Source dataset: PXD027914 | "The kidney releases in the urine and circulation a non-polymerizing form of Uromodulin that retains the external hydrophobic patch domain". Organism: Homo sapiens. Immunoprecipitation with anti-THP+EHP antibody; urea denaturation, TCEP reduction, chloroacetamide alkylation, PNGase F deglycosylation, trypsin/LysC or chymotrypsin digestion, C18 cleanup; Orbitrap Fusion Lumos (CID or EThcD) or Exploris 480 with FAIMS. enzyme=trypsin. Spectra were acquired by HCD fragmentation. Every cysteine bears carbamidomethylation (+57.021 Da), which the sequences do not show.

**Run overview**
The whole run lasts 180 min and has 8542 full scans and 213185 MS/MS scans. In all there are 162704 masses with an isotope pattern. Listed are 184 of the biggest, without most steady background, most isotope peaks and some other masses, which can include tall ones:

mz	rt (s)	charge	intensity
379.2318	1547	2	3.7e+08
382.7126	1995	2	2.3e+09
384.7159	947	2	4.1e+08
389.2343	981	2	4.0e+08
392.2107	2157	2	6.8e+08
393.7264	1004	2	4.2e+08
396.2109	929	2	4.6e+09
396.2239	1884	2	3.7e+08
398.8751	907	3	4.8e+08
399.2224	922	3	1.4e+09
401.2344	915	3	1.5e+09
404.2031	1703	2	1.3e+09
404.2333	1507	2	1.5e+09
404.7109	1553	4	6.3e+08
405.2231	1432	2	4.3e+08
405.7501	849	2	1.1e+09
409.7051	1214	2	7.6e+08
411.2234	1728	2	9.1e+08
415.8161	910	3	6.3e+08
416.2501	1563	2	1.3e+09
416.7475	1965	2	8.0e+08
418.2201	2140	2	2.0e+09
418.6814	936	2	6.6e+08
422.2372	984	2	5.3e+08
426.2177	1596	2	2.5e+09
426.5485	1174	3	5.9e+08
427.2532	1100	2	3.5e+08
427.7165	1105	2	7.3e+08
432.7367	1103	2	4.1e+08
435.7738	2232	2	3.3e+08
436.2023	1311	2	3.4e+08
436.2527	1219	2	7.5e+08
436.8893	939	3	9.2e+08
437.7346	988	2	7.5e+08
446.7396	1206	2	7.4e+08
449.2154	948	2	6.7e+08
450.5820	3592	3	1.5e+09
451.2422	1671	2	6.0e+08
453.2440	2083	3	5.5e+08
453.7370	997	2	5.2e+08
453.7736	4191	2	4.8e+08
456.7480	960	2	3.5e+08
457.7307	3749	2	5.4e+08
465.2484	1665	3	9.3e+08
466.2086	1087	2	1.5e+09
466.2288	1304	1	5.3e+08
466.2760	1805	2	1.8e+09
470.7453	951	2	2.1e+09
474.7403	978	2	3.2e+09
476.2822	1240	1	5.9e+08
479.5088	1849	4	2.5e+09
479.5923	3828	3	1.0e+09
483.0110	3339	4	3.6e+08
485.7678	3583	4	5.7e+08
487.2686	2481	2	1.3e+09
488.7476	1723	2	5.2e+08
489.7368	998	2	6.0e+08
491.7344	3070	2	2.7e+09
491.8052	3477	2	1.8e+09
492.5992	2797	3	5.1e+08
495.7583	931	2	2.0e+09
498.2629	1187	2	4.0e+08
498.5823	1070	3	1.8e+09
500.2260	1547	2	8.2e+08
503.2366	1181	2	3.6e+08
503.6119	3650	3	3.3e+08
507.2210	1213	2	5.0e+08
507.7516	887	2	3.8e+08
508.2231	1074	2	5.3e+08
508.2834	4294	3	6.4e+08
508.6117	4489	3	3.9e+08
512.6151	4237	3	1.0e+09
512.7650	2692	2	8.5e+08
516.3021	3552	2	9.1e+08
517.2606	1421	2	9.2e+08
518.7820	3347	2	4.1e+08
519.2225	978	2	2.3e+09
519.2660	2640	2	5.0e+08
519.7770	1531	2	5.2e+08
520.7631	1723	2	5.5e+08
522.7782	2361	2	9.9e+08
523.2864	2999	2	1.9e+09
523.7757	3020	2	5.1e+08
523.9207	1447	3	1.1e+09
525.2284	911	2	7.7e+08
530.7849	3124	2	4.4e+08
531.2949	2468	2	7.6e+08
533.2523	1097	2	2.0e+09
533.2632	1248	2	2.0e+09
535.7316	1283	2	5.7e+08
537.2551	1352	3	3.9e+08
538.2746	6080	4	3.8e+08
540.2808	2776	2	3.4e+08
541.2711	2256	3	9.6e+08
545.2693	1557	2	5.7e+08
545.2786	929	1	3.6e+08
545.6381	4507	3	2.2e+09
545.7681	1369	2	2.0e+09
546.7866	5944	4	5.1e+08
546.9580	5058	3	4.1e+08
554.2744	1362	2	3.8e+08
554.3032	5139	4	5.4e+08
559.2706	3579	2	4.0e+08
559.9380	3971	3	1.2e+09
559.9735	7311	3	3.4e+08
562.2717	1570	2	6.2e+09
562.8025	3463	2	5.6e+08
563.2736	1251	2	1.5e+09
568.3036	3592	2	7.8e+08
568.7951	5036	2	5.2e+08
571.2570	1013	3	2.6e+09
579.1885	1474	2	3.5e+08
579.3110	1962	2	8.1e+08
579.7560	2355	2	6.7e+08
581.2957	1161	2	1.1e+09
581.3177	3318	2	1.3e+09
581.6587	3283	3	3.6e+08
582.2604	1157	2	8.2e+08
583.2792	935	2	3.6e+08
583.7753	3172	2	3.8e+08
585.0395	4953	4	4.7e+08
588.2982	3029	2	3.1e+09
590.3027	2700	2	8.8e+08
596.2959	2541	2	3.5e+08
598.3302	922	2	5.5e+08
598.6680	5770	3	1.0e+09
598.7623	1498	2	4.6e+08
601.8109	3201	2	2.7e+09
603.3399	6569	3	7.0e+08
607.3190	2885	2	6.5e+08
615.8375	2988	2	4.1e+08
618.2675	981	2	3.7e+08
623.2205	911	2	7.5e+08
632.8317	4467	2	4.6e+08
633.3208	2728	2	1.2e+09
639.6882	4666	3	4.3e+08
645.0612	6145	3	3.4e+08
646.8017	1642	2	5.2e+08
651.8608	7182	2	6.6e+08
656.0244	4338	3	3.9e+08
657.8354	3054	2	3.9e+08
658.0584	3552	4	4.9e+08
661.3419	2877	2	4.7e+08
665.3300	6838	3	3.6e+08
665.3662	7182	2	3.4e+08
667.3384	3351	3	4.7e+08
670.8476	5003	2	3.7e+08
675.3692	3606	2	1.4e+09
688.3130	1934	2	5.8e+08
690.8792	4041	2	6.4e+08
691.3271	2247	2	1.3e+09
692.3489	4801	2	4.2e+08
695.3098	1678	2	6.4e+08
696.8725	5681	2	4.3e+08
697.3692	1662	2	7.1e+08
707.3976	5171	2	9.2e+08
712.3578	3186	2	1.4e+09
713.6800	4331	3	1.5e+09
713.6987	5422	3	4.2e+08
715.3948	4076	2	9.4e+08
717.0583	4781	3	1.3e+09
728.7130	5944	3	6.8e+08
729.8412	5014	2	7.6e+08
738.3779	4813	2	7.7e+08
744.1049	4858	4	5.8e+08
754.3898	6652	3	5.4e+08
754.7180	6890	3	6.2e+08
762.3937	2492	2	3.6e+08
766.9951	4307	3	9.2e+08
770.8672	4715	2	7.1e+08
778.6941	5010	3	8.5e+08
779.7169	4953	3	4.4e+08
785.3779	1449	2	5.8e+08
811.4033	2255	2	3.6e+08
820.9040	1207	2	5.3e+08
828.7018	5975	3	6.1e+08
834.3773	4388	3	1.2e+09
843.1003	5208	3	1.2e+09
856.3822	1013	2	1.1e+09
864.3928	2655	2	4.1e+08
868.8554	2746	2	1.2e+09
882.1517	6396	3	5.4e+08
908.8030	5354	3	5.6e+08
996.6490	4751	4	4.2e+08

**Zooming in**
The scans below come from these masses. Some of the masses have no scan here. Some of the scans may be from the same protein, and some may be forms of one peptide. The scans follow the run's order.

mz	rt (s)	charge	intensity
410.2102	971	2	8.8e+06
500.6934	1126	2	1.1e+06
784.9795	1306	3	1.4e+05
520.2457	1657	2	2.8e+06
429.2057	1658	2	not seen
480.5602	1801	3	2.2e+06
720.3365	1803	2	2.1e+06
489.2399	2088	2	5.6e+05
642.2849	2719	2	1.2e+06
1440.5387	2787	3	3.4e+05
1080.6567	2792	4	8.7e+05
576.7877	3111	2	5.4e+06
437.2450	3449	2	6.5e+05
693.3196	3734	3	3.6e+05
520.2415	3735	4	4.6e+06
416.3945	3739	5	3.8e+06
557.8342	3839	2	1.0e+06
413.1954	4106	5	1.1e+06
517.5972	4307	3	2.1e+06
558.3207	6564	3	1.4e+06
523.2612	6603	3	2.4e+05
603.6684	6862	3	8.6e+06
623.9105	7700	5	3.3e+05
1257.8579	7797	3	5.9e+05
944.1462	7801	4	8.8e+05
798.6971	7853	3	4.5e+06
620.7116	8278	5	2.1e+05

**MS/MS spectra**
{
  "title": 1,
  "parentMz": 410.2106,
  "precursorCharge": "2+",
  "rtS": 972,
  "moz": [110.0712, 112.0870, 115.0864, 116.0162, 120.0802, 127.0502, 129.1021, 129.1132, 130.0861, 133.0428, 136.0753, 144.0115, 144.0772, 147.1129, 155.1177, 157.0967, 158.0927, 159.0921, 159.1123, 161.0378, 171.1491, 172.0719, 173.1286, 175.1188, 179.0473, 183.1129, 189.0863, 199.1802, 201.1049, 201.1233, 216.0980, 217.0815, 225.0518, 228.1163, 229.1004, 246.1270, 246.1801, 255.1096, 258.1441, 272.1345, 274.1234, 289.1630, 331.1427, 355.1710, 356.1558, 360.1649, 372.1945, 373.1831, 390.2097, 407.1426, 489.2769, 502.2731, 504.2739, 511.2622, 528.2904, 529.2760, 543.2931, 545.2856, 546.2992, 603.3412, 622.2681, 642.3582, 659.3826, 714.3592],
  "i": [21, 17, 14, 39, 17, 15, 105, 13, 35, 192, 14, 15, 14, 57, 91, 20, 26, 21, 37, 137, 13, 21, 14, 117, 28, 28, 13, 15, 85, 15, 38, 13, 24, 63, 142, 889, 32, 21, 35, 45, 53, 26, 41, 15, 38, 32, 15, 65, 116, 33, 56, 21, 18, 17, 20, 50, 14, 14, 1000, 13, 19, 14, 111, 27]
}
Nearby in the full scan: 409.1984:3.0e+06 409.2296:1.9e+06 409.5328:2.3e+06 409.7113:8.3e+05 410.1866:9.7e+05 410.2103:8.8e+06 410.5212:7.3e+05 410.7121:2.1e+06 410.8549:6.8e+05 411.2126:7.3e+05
Marked peaks: y1 +R 175.1188; y2 +N 289.1630; y3 +T 390.2097; y4 +V 489.2769; y5 +G 546.2992; y6 +I 659.3826; b2 +CI 274.1234; b3 +G 331.1427; y1-NH3 158.0927; y2-NH3 272.1345; y3-H2O 372.1945; y3-NH3 373.1831; y5-H2O 528.2904; y5-NH3 529.2760; y6-NH3 642.3582; a1 133.0428; a2 246.1270; int. GV-CO 129.1021; int. GV 157.0967; int. VT-CO 173.1286; int. VT-H2O 183.1129; int. VT 201.1233; int. TN 216.0980; int. GVT 258.1441; Imm-R-NH3 112.0870; Imm-R 129.1132
Putative peptide: CIGVTNR
Est. probability: 99%
Runners-up: none in contention

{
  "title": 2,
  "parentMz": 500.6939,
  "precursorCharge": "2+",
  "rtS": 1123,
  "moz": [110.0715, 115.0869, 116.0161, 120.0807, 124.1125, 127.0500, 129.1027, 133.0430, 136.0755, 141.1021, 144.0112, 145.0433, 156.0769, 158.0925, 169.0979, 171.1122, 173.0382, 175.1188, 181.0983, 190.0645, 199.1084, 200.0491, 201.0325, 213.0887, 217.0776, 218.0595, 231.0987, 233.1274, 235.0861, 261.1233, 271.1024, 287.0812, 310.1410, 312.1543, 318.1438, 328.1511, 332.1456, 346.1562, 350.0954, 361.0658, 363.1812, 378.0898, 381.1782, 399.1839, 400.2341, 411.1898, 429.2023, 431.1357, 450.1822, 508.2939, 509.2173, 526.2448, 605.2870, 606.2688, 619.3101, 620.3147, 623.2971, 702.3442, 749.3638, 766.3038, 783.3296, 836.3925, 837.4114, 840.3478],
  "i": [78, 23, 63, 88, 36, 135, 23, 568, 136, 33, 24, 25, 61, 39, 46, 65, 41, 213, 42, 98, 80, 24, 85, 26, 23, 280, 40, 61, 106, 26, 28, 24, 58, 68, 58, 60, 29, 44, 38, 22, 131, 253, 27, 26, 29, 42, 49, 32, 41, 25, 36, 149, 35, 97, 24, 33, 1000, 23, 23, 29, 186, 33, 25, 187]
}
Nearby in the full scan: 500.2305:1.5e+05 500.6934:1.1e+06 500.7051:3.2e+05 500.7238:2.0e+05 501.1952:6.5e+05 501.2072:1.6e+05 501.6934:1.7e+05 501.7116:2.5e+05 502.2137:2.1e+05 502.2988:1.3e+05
Marked peaks: y1 +R 175.1188; y3 +GM 363.1812; y4 +Y 526.2448; y5 +P 623.2971; y5++ 312.1543; y6 +C 783.3296; y7 +G 840.3478; b2 +CG 218.0595; b3 +C 378.0898; y1-NH3 158.0925; y3-NH3 346.1562; y4-NH3 509.2173; y5-NH3 606.2688; y6-NH3 766.3038; b2-H2O 200.0491; a1 133.0430; a2 190.0645; a3 350.0954; int. PY-CO 233.1274; int. PY 261.1233; int. PYG 318.1438; Imm-Y 136.0755
Putative peptide: CGCPYGMR
Est. probability: 99%
Runners-up: none in contention

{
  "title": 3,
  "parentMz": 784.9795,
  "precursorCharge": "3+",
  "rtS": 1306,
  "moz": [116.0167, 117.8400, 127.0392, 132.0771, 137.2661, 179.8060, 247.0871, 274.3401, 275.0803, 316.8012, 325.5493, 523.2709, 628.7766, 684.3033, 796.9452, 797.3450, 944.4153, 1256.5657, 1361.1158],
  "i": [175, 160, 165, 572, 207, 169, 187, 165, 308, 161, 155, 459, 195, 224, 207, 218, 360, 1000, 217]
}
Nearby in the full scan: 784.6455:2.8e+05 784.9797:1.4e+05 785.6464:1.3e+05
Marked peaks: y4 523.2709; y6 +NC 797.3450; y7 +F 944.4153; y10 +PSQ 1256.5657; y10++ 628.7766; b2 +NC 275.0803; y11-NH3++ 684.3033; a2 247.0871
Putative peptide: NCN[Deamidated]STETCQPSQFNCPNHR picked at isotope +1
Est. probability: 70%
Runners-up: NCNSTETCQ[Deamidated]PSQFNCPNHR picked at isotope +1 (15%)

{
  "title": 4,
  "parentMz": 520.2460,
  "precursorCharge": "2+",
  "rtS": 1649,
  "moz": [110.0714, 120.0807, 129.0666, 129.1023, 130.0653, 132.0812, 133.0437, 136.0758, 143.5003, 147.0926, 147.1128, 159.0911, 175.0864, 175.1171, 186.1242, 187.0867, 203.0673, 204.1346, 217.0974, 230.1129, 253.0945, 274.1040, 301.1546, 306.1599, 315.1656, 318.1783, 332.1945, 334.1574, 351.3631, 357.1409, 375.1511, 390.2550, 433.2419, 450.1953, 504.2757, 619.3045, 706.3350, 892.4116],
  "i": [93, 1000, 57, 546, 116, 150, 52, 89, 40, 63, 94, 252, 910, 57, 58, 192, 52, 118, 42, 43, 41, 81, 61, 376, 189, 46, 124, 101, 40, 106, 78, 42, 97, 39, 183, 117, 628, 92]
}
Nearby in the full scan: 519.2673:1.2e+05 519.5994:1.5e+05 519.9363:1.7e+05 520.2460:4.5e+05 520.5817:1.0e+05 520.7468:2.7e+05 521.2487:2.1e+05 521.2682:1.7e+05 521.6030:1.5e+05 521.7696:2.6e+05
Marked peaks: y1 +K 147.1128; y2 +G 204.1346; y3 +Q 332.1945; y4 +T 433.2419; y5 +A 504.2757; y6 +D 619.3045; y7 +S 706.3350; y8 +W 892.4116; b2 +FW 334.1574; y1-H2O 129.1023; y2-H2O 186.1242; y3-NH3 315.1656; y6-H2O++ 301.1546; a2 306.1599; int. SD 203.0673; int. TQ 230.1129; int. SDA 274.1040; int. SDAT 375.1511; Imm-F 120.0807; Imm-W 159.0911
Putative peptide: FWSDATQGK
Est. probability: 99%
Runners-up: none in contention

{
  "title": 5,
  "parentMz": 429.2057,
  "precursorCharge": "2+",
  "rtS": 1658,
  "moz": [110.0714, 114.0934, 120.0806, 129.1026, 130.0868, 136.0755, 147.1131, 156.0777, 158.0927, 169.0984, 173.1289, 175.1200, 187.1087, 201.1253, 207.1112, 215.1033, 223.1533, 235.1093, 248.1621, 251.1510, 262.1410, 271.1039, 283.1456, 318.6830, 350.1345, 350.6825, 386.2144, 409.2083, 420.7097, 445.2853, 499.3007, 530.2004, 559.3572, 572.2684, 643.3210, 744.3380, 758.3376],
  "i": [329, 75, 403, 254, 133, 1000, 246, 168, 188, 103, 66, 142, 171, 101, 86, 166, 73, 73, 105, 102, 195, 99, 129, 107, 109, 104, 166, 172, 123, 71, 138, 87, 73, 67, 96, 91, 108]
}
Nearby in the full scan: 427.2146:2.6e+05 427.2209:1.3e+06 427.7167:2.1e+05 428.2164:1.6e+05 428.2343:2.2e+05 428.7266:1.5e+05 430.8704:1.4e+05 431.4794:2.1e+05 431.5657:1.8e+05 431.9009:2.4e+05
Marked peaks: y1 +K 147.1131; y2 +D 262.1410; y3 +F 409.2083; y4 +Y 572.2684; y6 +DA 758.3376; b2 +VD 215.1033; y1-H2O 129.1026; y1-NH3 130.0868; a2 187.1087; int. AY-CO 207.1112; int. AY 235.1093; int. DAY 350.1345; Imm-F 120.0806; Imm-Y 136.0755
Putative peptide: VDAYFDK
Est. probability: 99%
Runners-up: none in contention

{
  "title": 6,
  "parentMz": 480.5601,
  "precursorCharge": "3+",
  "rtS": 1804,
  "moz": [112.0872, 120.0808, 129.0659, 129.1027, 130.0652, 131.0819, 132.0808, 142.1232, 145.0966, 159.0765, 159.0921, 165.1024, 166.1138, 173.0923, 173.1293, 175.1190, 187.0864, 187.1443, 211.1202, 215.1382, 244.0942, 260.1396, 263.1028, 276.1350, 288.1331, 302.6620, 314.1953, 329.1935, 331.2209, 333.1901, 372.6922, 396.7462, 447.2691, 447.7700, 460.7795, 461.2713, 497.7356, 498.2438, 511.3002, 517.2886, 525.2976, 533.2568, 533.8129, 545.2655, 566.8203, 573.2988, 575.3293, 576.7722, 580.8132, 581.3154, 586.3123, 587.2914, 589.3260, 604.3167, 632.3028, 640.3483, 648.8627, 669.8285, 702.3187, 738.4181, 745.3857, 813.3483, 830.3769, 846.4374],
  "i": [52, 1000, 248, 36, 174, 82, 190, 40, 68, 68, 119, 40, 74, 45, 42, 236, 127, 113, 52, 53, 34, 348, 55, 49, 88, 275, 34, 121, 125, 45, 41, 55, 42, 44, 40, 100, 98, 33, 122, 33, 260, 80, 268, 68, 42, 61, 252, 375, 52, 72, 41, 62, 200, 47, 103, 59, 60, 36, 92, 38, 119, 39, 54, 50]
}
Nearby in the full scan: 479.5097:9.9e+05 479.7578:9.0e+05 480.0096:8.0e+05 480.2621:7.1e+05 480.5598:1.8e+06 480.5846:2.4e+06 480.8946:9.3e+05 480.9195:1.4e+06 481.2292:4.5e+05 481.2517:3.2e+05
Marked peaks: y1 +R 175.1190; y2 +R 331.2209; y2++ 166.1138; y5 +GTD 604.3167; y5++ 302.6620; y8++ +FQN[Deamidated] 497.7356; y9++ +A 533.2568; y10++ +S 576.7722; b2 +TW 288.1331; y2-NH3 314.1953; y5-NH3 587.2914; y6-NH3 702.3187; y7-NH3 830.3769; a2 260.1396; int. SA-CO 131.0819; int. SA 159.0765; int. QN[Deamidated] 244.0942; int. FQ 276.1350; Imm-R-NH3 112.0872; Imm-F 120.0808; Imm-W 159.0921
Putative peptide: TWSAFQN[Deamidated]GTDRR
Est. probability: 99%
Runners-up: none in contention

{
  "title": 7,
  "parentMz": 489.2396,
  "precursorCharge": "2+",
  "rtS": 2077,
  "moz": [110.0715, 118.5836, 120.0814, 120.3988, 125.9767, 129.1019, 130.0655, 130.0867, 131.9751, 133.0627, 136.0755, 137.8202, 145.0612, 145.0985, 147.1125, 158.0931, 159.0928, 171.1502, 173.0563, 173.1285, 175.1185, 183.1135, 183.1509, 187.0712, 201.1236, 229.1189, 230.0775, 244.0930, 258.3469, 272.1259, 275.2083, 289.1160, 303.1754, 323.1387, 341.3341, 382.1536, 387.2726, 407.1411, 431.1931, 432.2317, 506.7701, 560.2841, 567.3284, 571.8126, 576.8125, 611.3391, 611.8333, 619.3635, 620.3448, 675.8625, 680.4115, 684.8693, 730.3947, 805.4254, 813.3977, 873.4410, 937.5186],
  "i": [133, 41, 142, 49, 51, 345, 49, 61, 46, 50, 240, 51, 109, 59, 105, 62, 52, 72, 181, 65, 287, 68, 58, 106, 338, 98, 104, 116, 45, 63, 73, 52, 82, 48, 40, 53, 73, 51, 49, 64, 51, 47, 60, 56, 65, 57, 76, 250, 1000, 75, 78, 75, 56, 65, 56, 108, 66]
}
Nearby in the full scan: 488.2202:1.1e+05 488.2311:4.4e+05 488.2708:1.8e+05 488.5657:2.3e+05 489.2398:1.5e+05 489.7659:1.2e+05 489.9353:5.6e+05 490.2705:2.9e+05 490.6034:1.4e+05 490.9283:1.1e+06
Marked peaks: y1 +R 175.1185; y3 +VI 387.2726; y5 +MT 619.3635; y7 +GE 805.4254; b2 +DG 173.0563; b3 +G 230.0775; y1-NH3 158.0931; y6-H2O 730.3947; a2 145.0612
Putative peptide: DGGEMTVIR
Est. probability: 95%
Runners-up: none in contention

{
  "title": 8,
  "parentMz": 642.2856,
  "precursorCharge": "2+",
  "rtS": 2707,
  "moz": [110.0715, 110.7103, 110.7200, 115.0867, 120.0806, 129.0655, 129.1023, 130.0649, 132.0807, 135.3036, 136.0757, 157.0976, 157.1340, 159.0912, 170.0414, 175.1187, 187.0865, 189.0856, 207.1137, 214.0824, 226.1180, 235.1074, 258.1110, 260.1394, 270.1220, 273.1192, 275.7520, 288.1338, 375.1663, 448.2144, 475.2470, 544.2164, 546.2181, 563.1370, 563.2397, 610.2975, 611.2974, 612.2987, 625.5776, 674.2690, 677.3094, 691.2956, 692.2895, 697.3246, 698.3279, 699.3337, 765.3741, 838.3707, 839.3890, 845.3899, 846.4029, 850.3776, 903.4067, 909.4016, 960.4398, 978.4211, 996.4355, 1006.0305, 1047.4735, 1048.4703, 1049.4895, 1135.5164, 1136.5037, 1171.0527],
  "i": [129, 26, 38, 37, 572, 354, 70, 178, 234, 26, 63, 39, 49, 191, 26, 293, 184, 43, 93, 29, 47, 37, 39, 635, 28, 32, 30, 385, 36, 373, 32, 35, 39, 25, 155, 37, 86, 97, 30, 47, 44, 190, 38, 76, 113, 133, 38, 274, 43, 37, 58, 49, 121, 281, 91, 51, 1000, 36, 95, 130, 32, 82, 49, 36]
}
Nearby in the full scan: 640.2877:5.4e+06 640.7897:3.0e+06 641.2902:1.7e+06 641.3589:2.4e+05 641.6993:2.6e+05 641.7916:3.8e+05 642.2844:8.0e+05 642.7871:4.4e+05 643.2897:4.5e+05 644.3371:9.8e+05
Against scan 6, the neutral mass is about 156.10 Da lighter. The peaks in common include that scan's b2 and y1. Shifted by that mass: that scan's y5 to 448.2144 (y4 here).
Marked peaks: y1 +R 175.1187; y4 +GTD 448.2144; y5 +N[Deamidated] 563.2397; y6 +Q 691.2956; y7 +F 838.3707; y8 +A 909.4016; y9 +S 996.4355; b2 +TW 288.1338; b3 +S 375.1663; y2-NH3 273.1192; y5-NH3 546.2181; y6-NH3 674.2690; y9-H2O 978.4211; b2-H2O 270.1220; a2 260.1394; Imm-F 120.0806; Imm-W 159.0912
Putative peptide: TWSAFQN[Deamidated]GTDR
Est. probability: 99%
Runners-up: none in contention

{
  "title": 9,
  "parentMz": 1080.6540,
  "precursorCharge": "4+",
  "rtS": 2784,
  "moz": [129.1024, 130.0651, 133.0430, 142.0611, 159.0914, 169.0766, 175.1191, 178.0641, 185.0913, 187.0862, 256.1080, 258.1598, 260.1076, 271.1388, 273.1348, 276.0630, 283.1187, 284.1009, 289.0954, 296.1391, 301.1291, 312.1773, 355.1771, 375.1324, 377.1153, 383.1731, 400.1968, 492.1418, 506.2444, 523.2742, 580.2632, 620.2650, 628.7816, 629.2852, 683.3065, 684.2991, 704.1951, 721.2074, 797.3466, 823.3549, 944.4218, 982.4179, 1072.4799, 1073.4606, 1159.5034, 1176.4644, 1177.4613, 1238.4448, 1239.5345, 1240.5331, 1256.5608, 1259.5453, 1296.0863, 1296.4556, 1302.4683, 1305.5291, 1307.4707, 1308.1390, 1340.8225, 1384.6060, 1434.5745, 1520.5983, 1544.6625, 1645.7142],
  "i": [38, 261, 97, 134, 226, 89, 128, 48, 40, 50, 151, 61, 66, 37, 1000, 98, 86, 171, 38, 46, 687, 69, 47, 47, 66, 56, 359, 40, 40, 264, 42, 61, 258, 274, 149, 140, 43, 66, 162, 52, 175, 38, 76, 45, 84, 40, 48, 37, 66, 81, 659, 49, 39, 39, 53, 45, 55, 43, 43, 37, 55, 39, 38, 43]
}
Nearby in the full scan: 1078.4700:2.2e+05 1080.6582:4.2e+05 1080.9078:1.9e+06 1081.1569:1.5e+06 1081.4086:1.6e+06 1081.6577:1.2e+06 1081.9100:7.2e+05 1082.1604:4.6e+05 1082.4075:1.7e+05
Marked peaks: y1 +R 175.1191; y2 +H 312.1773; y4 +PN 523.2742; y5 +C 683.3065; y6 +N 797.3466; y7 +F 944.4218; y8 +Q 1072.4799; y9 +S 1159.5034; y9++ 580.2632; y10 +P 1256.5608; y10++ 628.7816; y11 +Q 1384.6060; y12 +C 1544.6625; y13 +T 1645.7142; y13++ 823.3549; y19++ 1176.4644; y20++ +K 1240.5331; y24++ 1434.5745; y26++ +GD 1520.5983; y33+++ 1307.4707; b2 +NW 301.1291; b3 +V 400.1968; y4-NH3 506.2444; y10-NH3 1239.5345; y10-NH3++ 620.2650; y11-NH3++ 684.2991; b2-H2O 283.1187; b2-NH3 284.1009; b3-NH3 383.1731; a2 273.1348; int. PS 185.0913; int. VC 260.1076; int. CD 276.0630; int. CQ 289.0954; int. VCD 375.1324; int. CDT 377.1153; int. CDTD 492.1418; Imm-C(cam) 133.0430; Imm-W 159.0914; y10++ 13C 629.2852
Putative peptide: NWVCDTDNDCGDGSDEKN[Deamidated]CNSTETCQPSQFNCPNHR
Est. probability: 50%
Runners-up: NWVCDTDNDCGDGSDEKNCN[Deamidated]STETCQPSQFNCPNHR (40%)

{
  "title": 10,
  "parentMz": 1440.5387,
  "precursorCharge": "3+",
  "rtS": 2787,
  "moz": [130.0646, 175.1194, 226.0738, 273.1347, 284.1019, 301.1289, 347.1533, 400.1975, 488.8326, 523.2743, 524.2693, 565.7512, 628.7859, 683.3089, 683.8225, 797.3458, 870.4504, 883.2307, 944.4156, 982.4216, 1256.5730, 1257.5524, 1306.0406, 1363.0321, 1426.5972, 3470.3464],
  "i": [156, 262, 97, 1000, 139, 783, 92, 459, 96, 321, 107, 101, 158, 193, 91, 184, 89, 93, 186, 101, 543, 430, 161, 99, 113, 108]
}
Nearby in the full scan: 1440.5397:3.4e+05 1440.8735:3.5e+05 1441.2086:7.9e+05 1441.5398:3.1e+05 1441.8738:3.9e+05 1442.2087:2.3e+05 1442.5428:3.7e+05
Marked peaks: y1 +R 175.1194; y4 +PNH 523.2743; y5 +C 683.3089; y6 +N 797.3458; y7 +F 944.4156; y10 +PSQ 1256.5730; y10++ 628.7859; b2 +NW 301.1289; b3 +V 400.1975; b2-NH3 284.1019; a2 273.1347
Putative peptide: NWVCDTDN[Deamidated]DCGDGSDEKNCNSTETCQPSQFNCPNHR
Est. probability: 15%
Runners-up: NWVCDTDNDCGDGSDEKN[Deamidated]CNSTETCQPSQFNCPNHR (15%); NWVCDTDNDCGDGSDEKNCN[Deamidated]STETCQPSQFNCPNHR (15%); NWVCDTDNDCGDGSDEKNCNSTETCQ[Deamidated]PSQFNCPNHR (10%)

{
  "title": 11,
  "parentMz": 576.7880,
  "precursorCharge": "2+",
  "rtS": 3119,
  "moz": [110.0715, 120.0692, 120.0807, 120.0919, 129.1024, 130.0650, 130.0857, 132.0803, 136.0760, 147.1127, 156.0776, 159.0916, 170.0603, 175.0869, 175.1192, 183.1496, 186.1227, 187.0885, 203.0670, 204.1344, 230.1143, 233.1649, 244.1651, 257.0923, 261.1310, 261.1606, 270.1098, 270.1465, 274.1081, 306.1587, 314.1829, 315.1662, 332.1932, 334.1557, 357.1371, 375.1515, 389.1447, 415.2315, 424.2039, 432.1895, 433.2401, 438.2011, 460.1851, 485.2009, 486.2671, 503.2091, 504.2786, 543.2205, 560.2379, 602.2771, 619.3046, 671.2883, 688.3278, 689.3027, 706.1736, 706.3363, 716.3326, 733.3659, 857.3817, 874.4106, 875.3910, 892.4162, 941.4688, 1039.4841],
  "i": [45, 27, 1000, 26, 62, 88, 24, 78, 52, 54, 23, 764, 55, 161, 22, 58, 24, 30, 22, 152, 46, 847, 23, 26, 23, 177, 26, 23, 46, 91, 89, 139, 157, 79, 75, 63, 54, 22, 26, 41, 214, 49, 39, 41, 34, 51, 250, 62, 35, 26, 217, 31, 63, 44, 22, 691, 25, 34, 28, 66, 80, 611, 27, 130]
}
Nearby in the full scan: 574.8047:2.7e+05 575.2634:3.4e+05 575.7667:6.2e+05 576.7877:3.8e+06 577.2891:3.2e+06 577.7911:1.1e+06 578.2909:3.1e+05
Relative to scan 4, this peptide measures about 113.08 Da heavier. The peaks in common include scan 4's y1, y2, y3, y4, y5, y6, y7 and y8.
Marked peaks: y1 +K 147.1127; y2 +G 204.1344; y3 +Q 332.1932; y4 +T 433.2401; y5 +A 504.2786; y6 +D 619.3046; y7 +S 706.3363; y8 +W 892.4162; y9 +F 1039.4841; b2 +IF 261.1606; y1-H2O 129.1024; y1-NH3 130.0857; y2-H2O 186.1227; y3-H2O 314.1829; y3-NH3 315.1662; y4-H2O 415.2315; y5-H2O 486.2671; y6-NH3 602.2771; y7-H2O 688.3278; y8-H2O 874.4106; y8-NH3 875.3910; y8-NH3++ 438.2011; a2 233.1649; int. SD 203.0670; int. TQ 230.1143; int. FW-CO 306.1587; int. FW 334.1557; int. SDAT 375.1515; int. WSD 389.1447; int. WSDA 460.1851; Imm-F 120.0807; Imm-W 159.0916
Putative peptide: IFWSDATQGK
Est. probability: 99%
Runners-up: none in contention

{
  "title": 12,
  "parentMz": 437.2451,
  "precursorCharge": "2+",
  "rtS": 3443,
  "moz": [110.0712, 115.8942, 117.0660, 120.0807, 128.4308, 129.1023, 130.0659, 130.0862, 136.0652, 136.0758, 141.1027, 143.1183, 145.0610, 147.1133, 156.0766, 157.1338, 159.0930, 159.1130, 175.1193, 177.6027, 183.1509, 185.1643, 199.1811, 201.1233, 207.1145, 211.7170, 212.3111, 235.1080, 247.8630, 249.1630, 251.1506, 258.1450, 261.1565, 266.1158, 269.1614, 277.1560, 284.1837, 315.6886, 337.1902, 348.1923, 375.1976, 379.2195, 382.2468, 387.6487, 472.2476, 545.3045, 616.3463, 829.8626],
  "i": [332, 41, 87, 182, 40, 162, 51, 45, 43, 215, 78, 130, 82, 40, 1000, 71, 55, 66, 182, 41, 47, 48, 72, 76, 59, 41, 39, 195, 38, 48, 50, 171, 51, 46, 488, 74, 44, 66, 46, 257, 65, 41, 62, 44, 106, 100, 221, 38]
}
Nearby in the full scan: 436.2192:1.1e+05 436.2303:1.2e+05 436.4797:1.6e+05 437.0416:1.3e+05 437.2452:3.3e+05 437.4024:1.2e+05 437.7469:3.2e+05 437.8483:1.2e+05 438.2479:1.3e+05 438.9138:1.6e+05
Marked peaks: y1 +H 156.0766; y2 +L 269.1614; y3 +I 382.2468; y4 +Y 545.3045; y5 +A 616.3463; b2 +SG 145.0610; b3 +I 258.1450; y2-H2O 251.1506; a2 117.0660; int. AY-CO 207.1145; int. AY 235.1080; int. YI 277.1560; int. IAY 348.1923; Imm-H 110.0712; Imm-Y 136.0758
Putative peptide: SGIAYILH
Est. probability: 99%
Runners-up: none in contention

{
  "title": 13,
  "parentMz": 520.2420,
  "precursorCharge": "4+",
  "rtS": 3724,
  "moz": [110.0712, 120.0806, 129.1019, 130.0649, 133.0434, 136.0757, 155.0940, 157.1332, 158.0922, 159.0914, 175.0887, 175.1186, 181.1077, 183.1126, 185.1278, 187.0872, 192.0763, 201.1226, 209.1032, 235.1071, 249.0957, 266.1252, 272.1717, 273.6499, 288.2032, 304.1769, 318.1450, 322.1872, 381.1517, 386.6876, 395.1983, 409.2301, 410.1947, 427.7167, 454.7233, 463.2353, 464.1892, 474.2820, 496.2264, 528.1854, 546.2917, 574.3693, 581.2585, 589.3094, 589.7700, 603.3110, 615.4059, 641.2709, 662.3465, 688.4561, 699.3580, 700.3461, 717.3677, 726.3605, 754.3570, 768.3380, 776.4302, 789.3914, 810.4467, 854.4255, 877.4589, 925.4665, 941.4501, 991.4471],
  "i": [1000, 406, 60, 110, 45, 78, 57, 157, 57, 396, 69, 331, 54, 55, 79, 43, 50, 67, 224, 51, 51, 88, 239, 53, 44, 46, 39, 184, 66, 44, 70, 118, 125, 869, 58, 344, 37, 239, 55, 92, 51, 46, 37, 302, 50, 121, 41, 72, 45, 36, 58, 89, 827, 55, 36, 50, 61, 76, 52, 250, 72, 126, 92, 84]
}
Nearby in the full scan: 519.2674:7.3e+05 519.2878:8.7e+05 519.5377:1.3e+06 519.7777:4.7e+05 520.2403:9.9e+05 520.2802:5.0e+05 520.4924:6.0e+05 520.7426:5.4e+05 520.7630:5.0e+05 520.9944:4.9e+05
Marked peaks: y1 +R 175.1186; y2 +P 272.1717; y3 +H 409.2301; y4 +H 546.2917; y4++ 273.6499; y5 +G 603.3110; y6 +W 789.3914; y6++ 395.1983; y8 +SD 991.4471; y8++ 496.2264; b4 528.1854; b5 +L 641.2709; b6 +L 754.3570; y1-NH3 158.0922; y6-NH3++ 386.6876; b4-CH4SO 464.1892; a6 726.3605; int. NEH 381.1517; Imm-H 110.0712; Imm-F 120.0806; Imm-W 159.0914
Putative peptide: M[Oxidation]NEHLLFWSDWGHHPR
Est. probability: 99%
Runners-up: none in contention

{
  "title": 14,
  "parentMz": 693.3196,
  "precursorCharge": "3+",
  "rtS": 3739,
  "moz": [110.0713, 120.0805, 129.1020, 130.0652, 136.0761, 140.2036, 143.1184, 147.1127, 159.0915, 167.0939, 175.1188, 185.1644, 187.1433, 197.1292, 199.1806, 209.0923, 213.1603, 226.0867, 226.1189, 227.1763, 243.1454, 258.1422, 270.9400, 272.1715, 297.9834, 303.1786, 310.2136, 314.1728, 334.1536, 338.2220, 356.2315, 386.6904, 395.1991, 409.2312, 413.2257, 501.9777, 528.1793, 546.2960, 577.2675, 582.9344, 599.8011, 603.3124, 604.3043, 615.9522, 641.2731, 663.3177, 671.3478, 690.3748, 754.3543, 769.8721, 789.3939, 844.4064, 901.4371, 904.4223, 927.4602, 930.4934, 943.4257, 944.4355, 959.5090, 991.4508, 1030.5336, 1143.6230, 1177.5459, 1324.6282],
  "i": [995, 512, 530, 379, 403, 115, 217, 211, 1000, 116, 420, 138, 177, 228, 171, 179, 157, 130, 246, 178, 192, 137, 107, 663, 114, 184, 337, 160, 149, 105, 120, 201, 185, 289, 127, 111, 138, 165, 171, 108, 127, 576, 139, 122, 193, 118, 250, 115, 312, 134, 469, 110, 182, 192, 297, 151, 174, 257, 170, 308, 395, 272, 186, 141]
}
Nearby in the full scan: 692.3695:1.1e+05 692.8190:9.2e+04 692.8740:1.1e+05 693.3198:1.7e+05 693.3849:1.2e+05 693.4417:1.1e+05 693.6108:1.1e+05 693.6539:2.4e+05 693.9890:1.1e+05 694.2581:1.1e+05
Same neutral mass as scan 13, in a different charge state and at about the same time. Recurring here: that scan's y1, y2, y3, y4, y5, y6, y6++ and y8.
Marked peaks: y1 +R 175.1188; y2 +P 272.1715; y3 +H 409.2312; y4 +H 546.2960; y5 +G 603.3124; y6 +W 789.3939; y6++ 395.1991; y7 +D 904.4223; y8 +S 991.4508; y9 +W 1177.5459; y13++ 844.4064; b4 528.1793; b5 +L 641.2731; b6 +L 754.3543; b7 +F 901.4371; y6-NH3++ 386.6904; b15-H2O++ 943.4257; int. LL-CO 199.1806; int. LL 227.1763; int. FW 334.1536; Imm-H 110.0713; Imm-F 120.0805; Imm-W 159.0915
Putative peptide: M[Oxidation]NEHLLFWSDWGHHPR
Est. probability: 99%
Runners-up: none in contention

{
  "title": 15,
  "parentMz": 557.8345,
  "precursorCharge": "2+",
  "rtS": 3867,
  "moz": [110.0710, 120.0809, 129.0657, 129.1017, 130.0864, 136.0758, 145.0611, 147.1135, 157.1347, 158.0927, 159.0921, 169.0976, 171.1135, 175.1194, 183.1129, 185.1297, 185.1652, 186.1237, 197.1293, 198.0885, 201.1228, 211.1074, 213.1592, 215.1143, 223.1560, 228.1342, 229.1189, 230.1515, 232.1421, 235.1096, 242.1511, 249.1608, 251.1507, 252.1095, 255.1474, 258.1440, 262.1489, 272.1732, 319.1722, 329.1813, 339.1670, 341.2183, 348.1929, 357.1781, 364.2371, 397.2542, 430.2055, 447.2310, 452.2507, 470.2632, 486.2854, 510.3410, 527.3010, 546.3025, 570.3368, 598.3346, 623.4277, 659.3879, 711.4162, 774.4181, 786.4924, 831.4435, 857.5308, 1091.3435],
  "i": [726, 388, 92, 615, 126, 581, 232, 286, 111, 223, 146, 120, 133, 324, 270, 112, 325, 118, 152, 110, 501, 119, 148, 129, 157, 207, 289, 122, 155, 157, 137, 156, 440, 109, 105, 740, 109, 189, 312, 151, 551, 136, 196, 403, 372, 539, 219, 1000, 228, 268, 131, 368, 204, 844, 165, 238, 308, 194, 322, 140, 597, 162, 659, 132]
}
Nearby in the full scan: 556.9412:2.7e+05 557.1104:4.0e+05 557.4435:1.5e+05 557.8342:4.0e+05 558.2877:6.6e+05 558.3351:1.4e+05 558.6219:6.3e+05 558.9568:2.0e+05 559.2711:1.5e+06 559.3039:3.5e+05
Compared with scan 12, this peptide measures about 241.18 Da heavier. The peaks in common include scan 12's b2 and b3. Moved by the same mass: that scan's y1 to 397.2542 (y3 here), y2 to 510.3410 (y4 here), y3 to 623.4277 (y5 here), y4 to 786.4924 (y6 here), y5 to 857.5308 (y7 here).
Marked peaks: y1 +K 147.1135; y3 +HL 397.2542; y4 +L 510.3410; y5 +I 623.4277; y6 +Y 786.4924; y7 +A 857.5308; b2 +SG 145.0611; b3 +I 258.1440; b4 +A 329.1813; y1-H2O 129.1017; y1-NH3 130.0864; a3 230.1515; int. GIA 242.1511; int. IAY 348.1929; int. ILH 364.2371; int. YILH 527.3010; Imm-H 110.0710; Imm-Y 136.0758
Putative peptide: SGIAYILHLK
Est. probability: 99%
Runners-up: none in contention

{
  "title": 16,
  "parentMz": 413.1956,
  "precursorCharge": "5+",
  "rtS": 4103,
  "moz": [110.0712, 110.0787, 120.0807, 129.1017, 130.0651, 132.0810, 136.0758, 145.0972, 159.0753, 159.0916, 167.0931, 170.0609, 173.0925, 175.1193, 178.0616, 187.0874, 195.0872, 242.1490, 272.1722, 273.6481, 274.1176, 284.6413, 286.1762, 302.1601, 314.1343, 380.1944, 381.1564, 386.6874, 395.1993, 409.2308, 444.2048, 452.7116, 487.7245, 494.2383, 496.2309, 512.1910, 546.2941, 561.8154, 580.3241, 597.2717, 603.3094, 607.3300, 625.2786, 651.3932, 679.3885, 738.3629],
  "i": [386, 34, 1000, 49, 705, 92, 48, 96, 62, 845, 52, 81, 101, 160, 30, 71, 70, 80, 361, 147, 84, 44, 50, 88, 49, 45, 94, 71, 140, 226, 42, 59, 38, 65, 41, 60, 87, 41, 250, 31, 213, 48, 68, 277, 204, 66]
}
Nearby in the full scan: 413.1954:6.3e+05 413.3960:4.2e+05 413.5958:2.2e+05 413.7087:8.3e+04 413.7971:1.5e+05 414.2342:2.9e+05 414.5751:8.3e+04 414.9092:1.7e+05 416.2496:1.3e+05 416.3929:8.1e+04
Relative to scan 14, the neutral mass is about 16.00 Da lighter. Shared peaks include that scan's y1, y2, y3, y4, y5 and y6++. Shifted by that mass: scan 14's b4 to 512.1910, b5 to 625.2786, b6 to 738.3629.
Marked peaks: y1 +R 175.1193; y2 +P 272.1722; y3 +H 409.2308; y4 +H 546.2941; y4++ 273.6481; y5 +G 603.3094; y5++ 302.1601; y6++ +W 395.1993; y7++ +D 452.7116; y8++ +S 496.2309; b4 512.1910; b5 +L 625.2786; b6 +L 738.3629; y6-NH3++ 386.6874; y7-NH3++ 444.2048; int. GH-CO 167.0931; int. GH 195.0872; int. WS 274.1176; int. EHL 380.1944; int. NEHL 494.2383; Imm-H 110.0712; Imm-F 120.0807; Imm-W 159.0916
Putative peptide: MNEHLLFWSDWGHHPR
Est. probability: 99%
Runners-up: none in contention

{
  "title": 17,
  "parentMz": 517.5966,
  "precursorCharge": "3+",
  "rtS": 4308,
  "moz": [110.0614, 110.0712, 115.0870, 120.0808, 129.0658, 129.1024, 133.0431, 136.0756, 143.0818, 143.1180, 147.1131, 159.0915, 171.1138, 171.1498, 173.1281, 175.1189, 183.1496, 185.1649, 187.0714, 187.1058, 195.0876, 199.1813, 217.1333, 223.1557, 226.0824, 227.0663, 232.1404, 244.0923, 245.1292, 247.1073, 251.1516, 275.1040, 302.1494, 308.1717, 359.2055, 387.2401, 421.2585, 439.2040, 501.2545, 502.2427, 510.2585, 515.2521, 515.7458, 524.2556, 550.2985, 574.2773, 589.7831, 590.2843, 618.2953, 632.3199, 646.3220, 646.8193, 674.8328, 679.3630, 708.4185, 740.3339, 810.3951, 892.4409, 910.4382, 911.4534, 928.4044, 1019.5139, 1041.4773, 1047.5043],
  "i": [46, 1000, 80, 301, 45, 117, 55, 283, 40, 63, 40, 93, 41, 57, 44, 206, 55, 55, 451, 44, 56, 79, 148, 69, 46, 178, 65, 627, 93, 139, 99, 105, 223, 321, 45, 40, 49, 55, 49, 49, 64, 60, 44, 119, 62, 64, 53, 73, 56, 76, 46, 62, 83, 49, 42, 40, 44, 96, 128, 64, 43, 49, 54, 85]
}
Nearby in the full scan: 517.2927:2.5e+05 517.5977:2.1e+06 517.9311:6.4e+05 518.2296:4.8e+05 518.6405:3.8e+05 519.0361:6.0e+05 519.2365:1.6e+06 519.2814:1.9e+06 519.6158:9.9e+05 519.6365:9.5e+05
Marked peaks: y9++ 501.2545; b2 +LG 171.1138; b3 +H 308.1717; b4 +I 421.2585; b5 +E 550.2985; b8 +QMT 910.4382; b9 +H 1047.5043; b9++ 524.2556; b11++ +PF 646.3220; b12++ +G 674.8328; b8-H2O 892.4409; b9-H2O++ 515.2521; b9-NH3++ 515.7458; a2 143.1180; a9 1019.5139; int. PFG 302.1494; Imm-H 110.0712; Imm-F 120.0808; b11++ 13C 646.8193
Putative peptide: LGHIEQMTHPFGLA
Est. probability: 99%
Runners-up: none in contention

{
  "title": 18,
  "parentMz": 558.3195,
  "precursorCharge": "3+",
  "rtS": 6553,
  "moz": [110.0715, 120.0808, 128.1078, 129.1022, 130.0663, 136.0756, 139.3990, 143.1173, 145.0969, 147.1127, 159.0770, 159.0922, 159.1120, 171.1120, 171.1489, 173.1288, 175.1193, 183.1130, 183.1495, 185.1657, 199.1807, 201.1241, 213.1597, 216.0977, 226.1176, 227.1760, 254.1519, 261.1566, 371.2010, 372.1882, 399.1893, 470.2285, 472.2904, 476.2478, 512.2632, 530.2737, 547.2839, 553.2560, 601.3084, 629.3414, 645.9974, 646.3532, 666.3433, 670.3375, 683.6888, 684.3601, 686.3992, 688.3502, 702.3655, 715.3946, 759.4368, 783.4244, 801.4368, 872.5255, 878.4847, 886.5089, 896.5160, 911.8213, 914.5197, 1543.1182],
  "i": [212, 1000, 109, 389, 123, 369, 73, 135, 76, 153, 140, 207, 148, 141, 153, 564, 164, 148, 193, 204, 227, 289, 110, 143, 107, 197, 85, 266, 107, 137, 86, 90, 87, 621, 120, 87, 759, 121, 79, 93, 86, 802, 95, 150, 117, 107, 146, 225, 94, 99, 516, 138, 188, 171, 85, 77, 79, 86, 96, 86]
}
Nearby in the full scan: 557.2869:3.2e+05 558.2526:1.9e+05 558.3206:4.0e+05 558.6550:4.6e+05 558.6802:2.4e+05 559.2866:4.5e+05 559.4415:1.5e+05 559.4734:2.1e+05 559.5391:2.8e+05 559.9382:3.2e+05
Marked peaks: y1 +K 147.1127; y2 +N 261.1566; y4 +SQ 476.2478; y5 +A 547.2839; y6 +V 646.3532; y7 +L 759.4368; y8 +L 872.5255; b2 +VT 201.1241; b7 688.3502; b8 +L 801.4368; b9 +L 914.5197; y1-H2O 129.1022; y3-NH3 372.1882; b2-H2O 183.1130; b3-H2O 254.1519; b5-H2O 470.2285; b7-H2O 670.3375; b8-H2O 783.4244; b9-H2O 896.5160; a2 173.1288; int. VA-CO 143.1173; int. AS 159.0770; int. VA 171.1120; int. LV-CO 185.1657; int. LL-CO 199.1807; int. LV 213.1597; int. SQ 216.0977; int. LL 227.1760
Putative peptide: VTASESLLLLVASQNK
Est. probability: 99%
Runners-up: none in contention

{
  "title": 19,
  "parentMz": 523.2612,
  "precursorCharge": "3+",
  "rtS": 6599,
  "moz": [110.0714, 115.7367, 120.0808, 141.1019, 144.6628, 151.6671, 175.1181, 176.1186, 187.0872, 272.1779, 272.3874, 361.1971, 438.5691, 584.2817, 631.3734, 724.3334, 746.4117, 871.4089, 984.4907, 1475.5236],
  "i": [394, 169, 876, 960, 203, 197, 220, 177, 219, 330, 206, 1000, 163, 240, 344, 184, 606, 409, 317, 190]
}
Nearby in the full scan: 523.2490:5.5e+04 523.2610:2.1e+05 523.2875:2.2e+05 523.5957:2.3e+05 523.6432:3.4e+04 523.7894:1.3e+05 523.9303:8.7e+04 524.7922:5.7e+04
Marked peaks: y1 +R 175.1181; y2 +W 361.1971; y5 +FTD 724.3334; y6 +F 871.4089; y7 +L 984.4907; b5 584.2817; Imm-H 110.0714; Imm-F 120.0808
Putative peptide: IFGEHLFFTDWR
Est. probability: 90%
Runners-up: none in contention

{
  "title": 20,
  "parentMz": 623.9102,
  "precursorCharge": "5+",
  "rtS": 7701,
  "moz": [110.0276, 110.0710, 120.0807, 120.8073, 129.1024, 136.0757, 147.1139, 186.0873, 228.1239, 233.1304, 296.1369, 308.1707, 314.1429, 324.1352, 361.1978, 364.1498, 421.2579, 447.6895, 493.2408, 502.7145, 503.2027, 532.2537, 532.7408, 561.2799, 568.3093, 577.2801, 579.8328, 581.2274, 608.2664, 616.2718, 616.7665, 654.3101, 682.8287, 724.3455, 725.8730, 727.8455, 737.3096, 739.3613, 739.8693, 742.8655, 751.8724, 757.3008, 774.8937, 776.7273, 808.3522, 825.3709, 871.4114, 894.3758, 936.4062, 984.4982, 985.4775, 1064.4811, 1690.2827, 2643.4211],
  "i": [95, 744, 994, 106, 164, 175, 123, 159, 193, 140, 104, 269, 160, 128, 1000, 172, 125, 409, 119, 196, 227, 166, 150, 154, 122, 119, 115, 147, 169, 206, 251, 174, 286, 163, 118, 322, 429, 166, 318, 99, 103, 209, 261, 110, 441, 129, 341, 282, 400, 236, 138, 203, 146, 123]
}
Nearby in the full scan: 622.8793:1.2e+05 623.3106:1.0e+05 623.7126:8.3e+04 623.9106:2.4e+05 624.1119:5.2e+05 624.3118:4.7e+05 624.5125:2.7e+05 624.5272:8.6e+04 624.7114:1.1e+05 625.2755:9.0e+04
Against scan 19, the neutral mass is about 1547.75 Da heavier. Recurring here: that scan's y2, y5, y6 and y7.
Marked peaks: y2 +WR 361.1978; y4 +TD 577.2801; y5 +F 724.3455; y6 +F 871.4114; y7 +L 984.4982; y8++ +H 561.2799; y11++ +FGE 727.8455; b3 +LGH 308.1707; b4 +I 421.2579; b9++ 532.2537; b11++ +PF 654.3101; b12++ +G 682.8287; b13++ +L 739.3613; b13+++ 493.2408; b14++ +A 774.8937; b7-NH3 808.3522; int. FTD 364.1498; Imm-H 110.0710; Imm-F 120.0807
Putative peptide: LGHIEQM[Oxidation]THPFGLAIFGEHLFFTDWR
Est. probability: 99%
Runners-up: none in contention

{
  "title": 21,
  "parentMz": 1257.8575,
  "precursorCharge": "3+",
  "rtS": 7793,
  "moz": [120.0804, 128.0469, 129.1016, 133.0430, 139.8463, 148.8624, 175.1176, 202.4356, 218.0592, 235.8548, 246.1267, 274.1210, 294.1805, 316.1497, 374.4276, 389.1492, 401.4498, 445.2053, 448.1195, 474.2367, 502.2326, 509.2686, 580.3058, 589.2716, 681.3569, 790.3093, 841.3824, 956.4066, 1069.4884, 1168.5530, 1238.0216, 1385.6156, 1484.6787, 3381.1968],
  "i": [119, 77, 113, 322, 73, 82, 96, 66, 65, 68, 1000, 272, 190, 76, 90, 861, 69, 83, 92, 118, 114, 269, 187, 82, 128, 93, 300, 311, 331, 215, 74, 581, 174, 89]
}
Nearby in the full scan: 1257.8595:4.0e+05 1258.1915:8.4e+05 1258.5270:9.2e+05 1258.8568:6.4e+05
Marked peaks: y2 +FK 294.1805; y4 +SQ 509.2686; y5 +A 580.3058; y6 +T 681.3569; y7 +C 841.3824; y8 +N[Deamidated] 956.4066; y9 +L 1069.4884; y10 +V 1168.5530; y12 +GC 1385.6156; y13 +V 1484.6787; b2 +CI 274.1210; b3 +D 389.1492; b4 +L 502.2326; b5 +S 589.2716; y1-H2O 129.1016; a1 133.0430; a2 246.1267; a4 474.2367; int. GC 218.0592; int. DLS 316.1497; Imm-F 120.0804
Putative peptide: CIDLSFVCDGDKDCVDGSDEVGCVLN[Deamidated]CTASQFK
Est. probability: 90%
Runners-up: none in contention

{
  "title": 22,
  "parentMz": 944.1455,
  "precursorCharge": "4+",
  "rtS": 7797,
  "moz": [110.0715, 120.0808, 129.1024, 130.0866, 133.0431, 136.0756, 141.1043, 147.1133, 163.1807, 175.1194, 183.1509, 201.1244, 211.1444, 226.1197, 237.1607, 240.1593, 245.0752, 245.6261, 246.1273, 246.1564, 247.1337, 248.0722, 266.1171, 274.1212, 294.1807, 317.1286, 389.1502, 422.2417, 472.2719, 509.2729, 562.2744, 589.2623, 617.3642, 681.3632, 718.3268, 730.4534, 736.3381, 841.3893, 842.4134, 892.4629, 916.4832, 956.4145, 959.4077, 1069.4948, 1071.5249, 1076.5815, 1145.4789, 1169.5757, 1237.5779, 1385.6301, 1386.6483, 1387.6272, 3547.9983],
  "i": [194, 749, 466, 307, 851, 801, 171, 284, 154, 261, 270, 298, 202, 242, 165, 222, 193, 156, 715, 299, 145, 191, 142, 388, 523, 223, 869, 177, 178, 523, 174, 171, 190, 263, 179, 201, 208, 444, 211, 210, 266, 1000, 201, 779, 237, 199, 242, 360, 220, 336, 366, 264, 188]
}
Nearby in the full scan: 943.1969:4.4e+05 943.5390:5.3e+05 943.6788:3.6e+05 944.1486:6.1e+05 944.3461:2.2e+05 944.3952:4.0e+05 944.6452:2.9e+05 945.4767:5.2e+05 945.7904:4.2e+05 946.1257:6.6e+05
Marked peaks: y1 +K 147.1133; y2 +F 294.1807; y3 +Q 422.2417; y4 +S 509.2729; y6 +TA 681.3632; y7 +C 841.3893; y8 +N[Deamidated] 956.4145; y9 +L 1069.4948; y12 +GCV 1385.6301; b2 +CI 274.1212; b3 +D 389.1502; b5 +LS 589.2623; b6 +F 736.3381; y1-H2O 129.1024; y1-NH3 130.0866; b6-H2O 718.3268; a1 133.0431; a2 246.1273; int. LS 201.1244; int. DE 245.0752; int. VGC 317.1286; Imm-F 120.0808
Putative peptide: CIDLSFVCDGDKDCVDGSDEVGCVLN[Deamidated]CTASQFK picked at isotope +2
Est. probability: 90%
Runners-up: none in contention

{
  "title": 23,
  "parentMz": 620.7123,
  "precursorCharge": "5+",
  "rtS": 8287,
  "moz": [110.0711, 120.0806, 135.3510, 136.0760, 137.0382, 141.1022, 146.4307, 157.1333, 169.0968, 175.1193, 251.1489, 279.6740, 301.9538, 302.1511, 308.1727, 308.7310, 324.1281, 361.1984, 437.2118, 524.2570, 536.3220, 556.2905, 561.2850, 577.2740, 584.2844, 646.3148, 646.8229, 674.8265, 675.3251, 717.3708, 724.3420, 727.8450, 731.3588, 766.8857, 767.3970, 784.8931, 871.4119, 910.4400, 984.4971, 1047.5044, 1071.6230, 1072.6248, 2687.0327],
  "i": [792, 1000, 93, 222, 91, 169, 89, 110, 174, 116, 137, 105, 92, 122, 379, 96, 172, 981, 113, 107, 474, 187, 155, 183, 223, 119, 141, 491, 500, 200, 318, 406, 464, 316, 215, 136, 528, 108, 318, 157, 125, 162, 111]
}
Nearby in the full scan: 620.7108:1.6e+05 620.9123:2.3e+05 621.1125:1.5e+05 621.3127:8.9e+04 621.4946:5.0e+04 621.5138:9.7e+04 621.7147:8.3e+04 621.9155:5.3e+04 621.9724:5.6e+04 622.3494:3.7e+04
Relative to scan 20, this peptide measures about 15.99 Da lighter. Recurring here: scan 20's b3, y2, y4, y5, y6, y7, y8++ and y11++. Shifted by that mass, divided by the ion's charge: scan 20's b9++ to 524.2570, b11++ to 646.3148, b12++ to 674.8265, b14++ to 766.8857.
Marked peaks: y1 +R 175.1193; y2 +W 361.1984; y4 +TD 577.2740; y5 +F 724.3420; y6 +F 871.4119; y7 +L 984.4971; y8++ +H 561.2850; y11++ +FGE 727.8450; b3 +LGH 308.1727; b8 910.4400; b9 +H 1047.5044; b9++ 524.2570; b11++ +PF 646.3148; b12++ +G 674.8265; b14++ +LA 766.8857; int. HI 251.1489; int. PFG 302.1511; int. GEH 324.1281; int. GHIE 437.2118; Imm-H 110.0711; Imm-F 120.0806; b12++ 13C 675.3251
Putative peptide: LGHIEQMTHPFGLAIFGEHLFFTDWR
Est. probability: 99%
Runners-up: none in contention

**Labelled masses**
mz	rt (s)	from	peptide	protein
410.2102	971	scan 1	CIGVTNR	LRP2
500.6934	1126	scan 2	CGCPYGMR	LRP2
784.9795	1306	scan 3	NCN[Deamidated]STETCQPSQFNCPNHR picked at isotope +1 (uncertain)	LRP2
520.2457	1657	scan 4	FWSDATQGK	LRP2
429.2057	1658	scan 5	VDAYFDK	LRP2
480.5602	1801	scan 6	TWSAFQN[Deamidated]GTDRR	LRP2
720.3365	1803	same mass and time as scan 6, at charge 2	TWSAFQN[Deamidated]GTDRR	LRP2
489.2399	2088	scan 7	DGGEMTVIR	LRP2
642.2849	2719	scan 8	TWSAFQN[Deamidated]GTDR	LRP2
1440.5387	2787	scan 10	NWVCDTDN[Deamidated]DCGDGSDEKNCNSTETCQPSQFNCPNHR (only a guess)	LRP2, if the peptide is right
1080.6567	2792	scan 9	NWVCDTDNDCGDGSDEKN[Deamidated]CNSTETCQPSQFNCPNHR (site uncertain)	LRP2
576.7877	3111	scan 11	IFWSDATQGK	LRP2
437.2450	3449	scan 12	SGIAYILH	LRP2
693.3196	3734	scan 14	M[Oxidation]NEHLLFWSDWGHHPR	LRP2
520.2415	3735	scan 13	M[Oxidation]NEHLLFWSDWGHHPR	LRP2
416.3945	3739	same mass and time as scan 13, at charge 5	M[Oxidation]NEHLLFWSDWGHHPR	LRP2
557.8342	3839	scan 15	SGIAYILHLK	LRP2
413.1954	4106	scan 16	MNEHLLFWSDWGHHPR	LRP2
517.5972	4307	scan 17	LGHIEQMTHPFGLA	LRP2
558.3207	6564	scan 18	VTASESLLLLVASQNK	LRP2
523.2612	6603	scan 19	IFGEHLFFTDWR	LRP2
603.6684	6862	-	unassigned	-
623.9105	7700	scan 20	LGHIEQM[Oxidation]THPFGLAIFGEHLFFTDWR	LRP2
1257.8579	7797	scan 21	CIDLSFVCDGDKDCVDGSDEVGCVLN[Deamidated]CTASQFK	LRP2
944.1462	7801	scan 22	CIDLSFVCDGDKDCVDGSDEVGCVLN[Deamidated]CTASQFK picked at isotope +2	LRP2
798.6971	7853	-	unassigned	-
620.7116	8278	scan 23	LGHIEQMTHPFGLAIFGEHLFFTDWR	LRP2

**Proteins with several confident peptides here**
- Scans 1, 2, 3, 4, 5, 6, 7, 8, 9, 11, 12, 13, 14, 15, 16, 17, 18, 19, 20, 21, 22 and 23: 18 peptides of Low-density lipoprotein receptor-related protein 2 (LRP2, P98164). These scans cover residues 887-893, 907-932, 943-961, 998-1005, 1125-1193, 1200-1206, 1430-1445, 1480-1501 and 1563-1578 of its 4655 residues. Scan 10 may belong here too.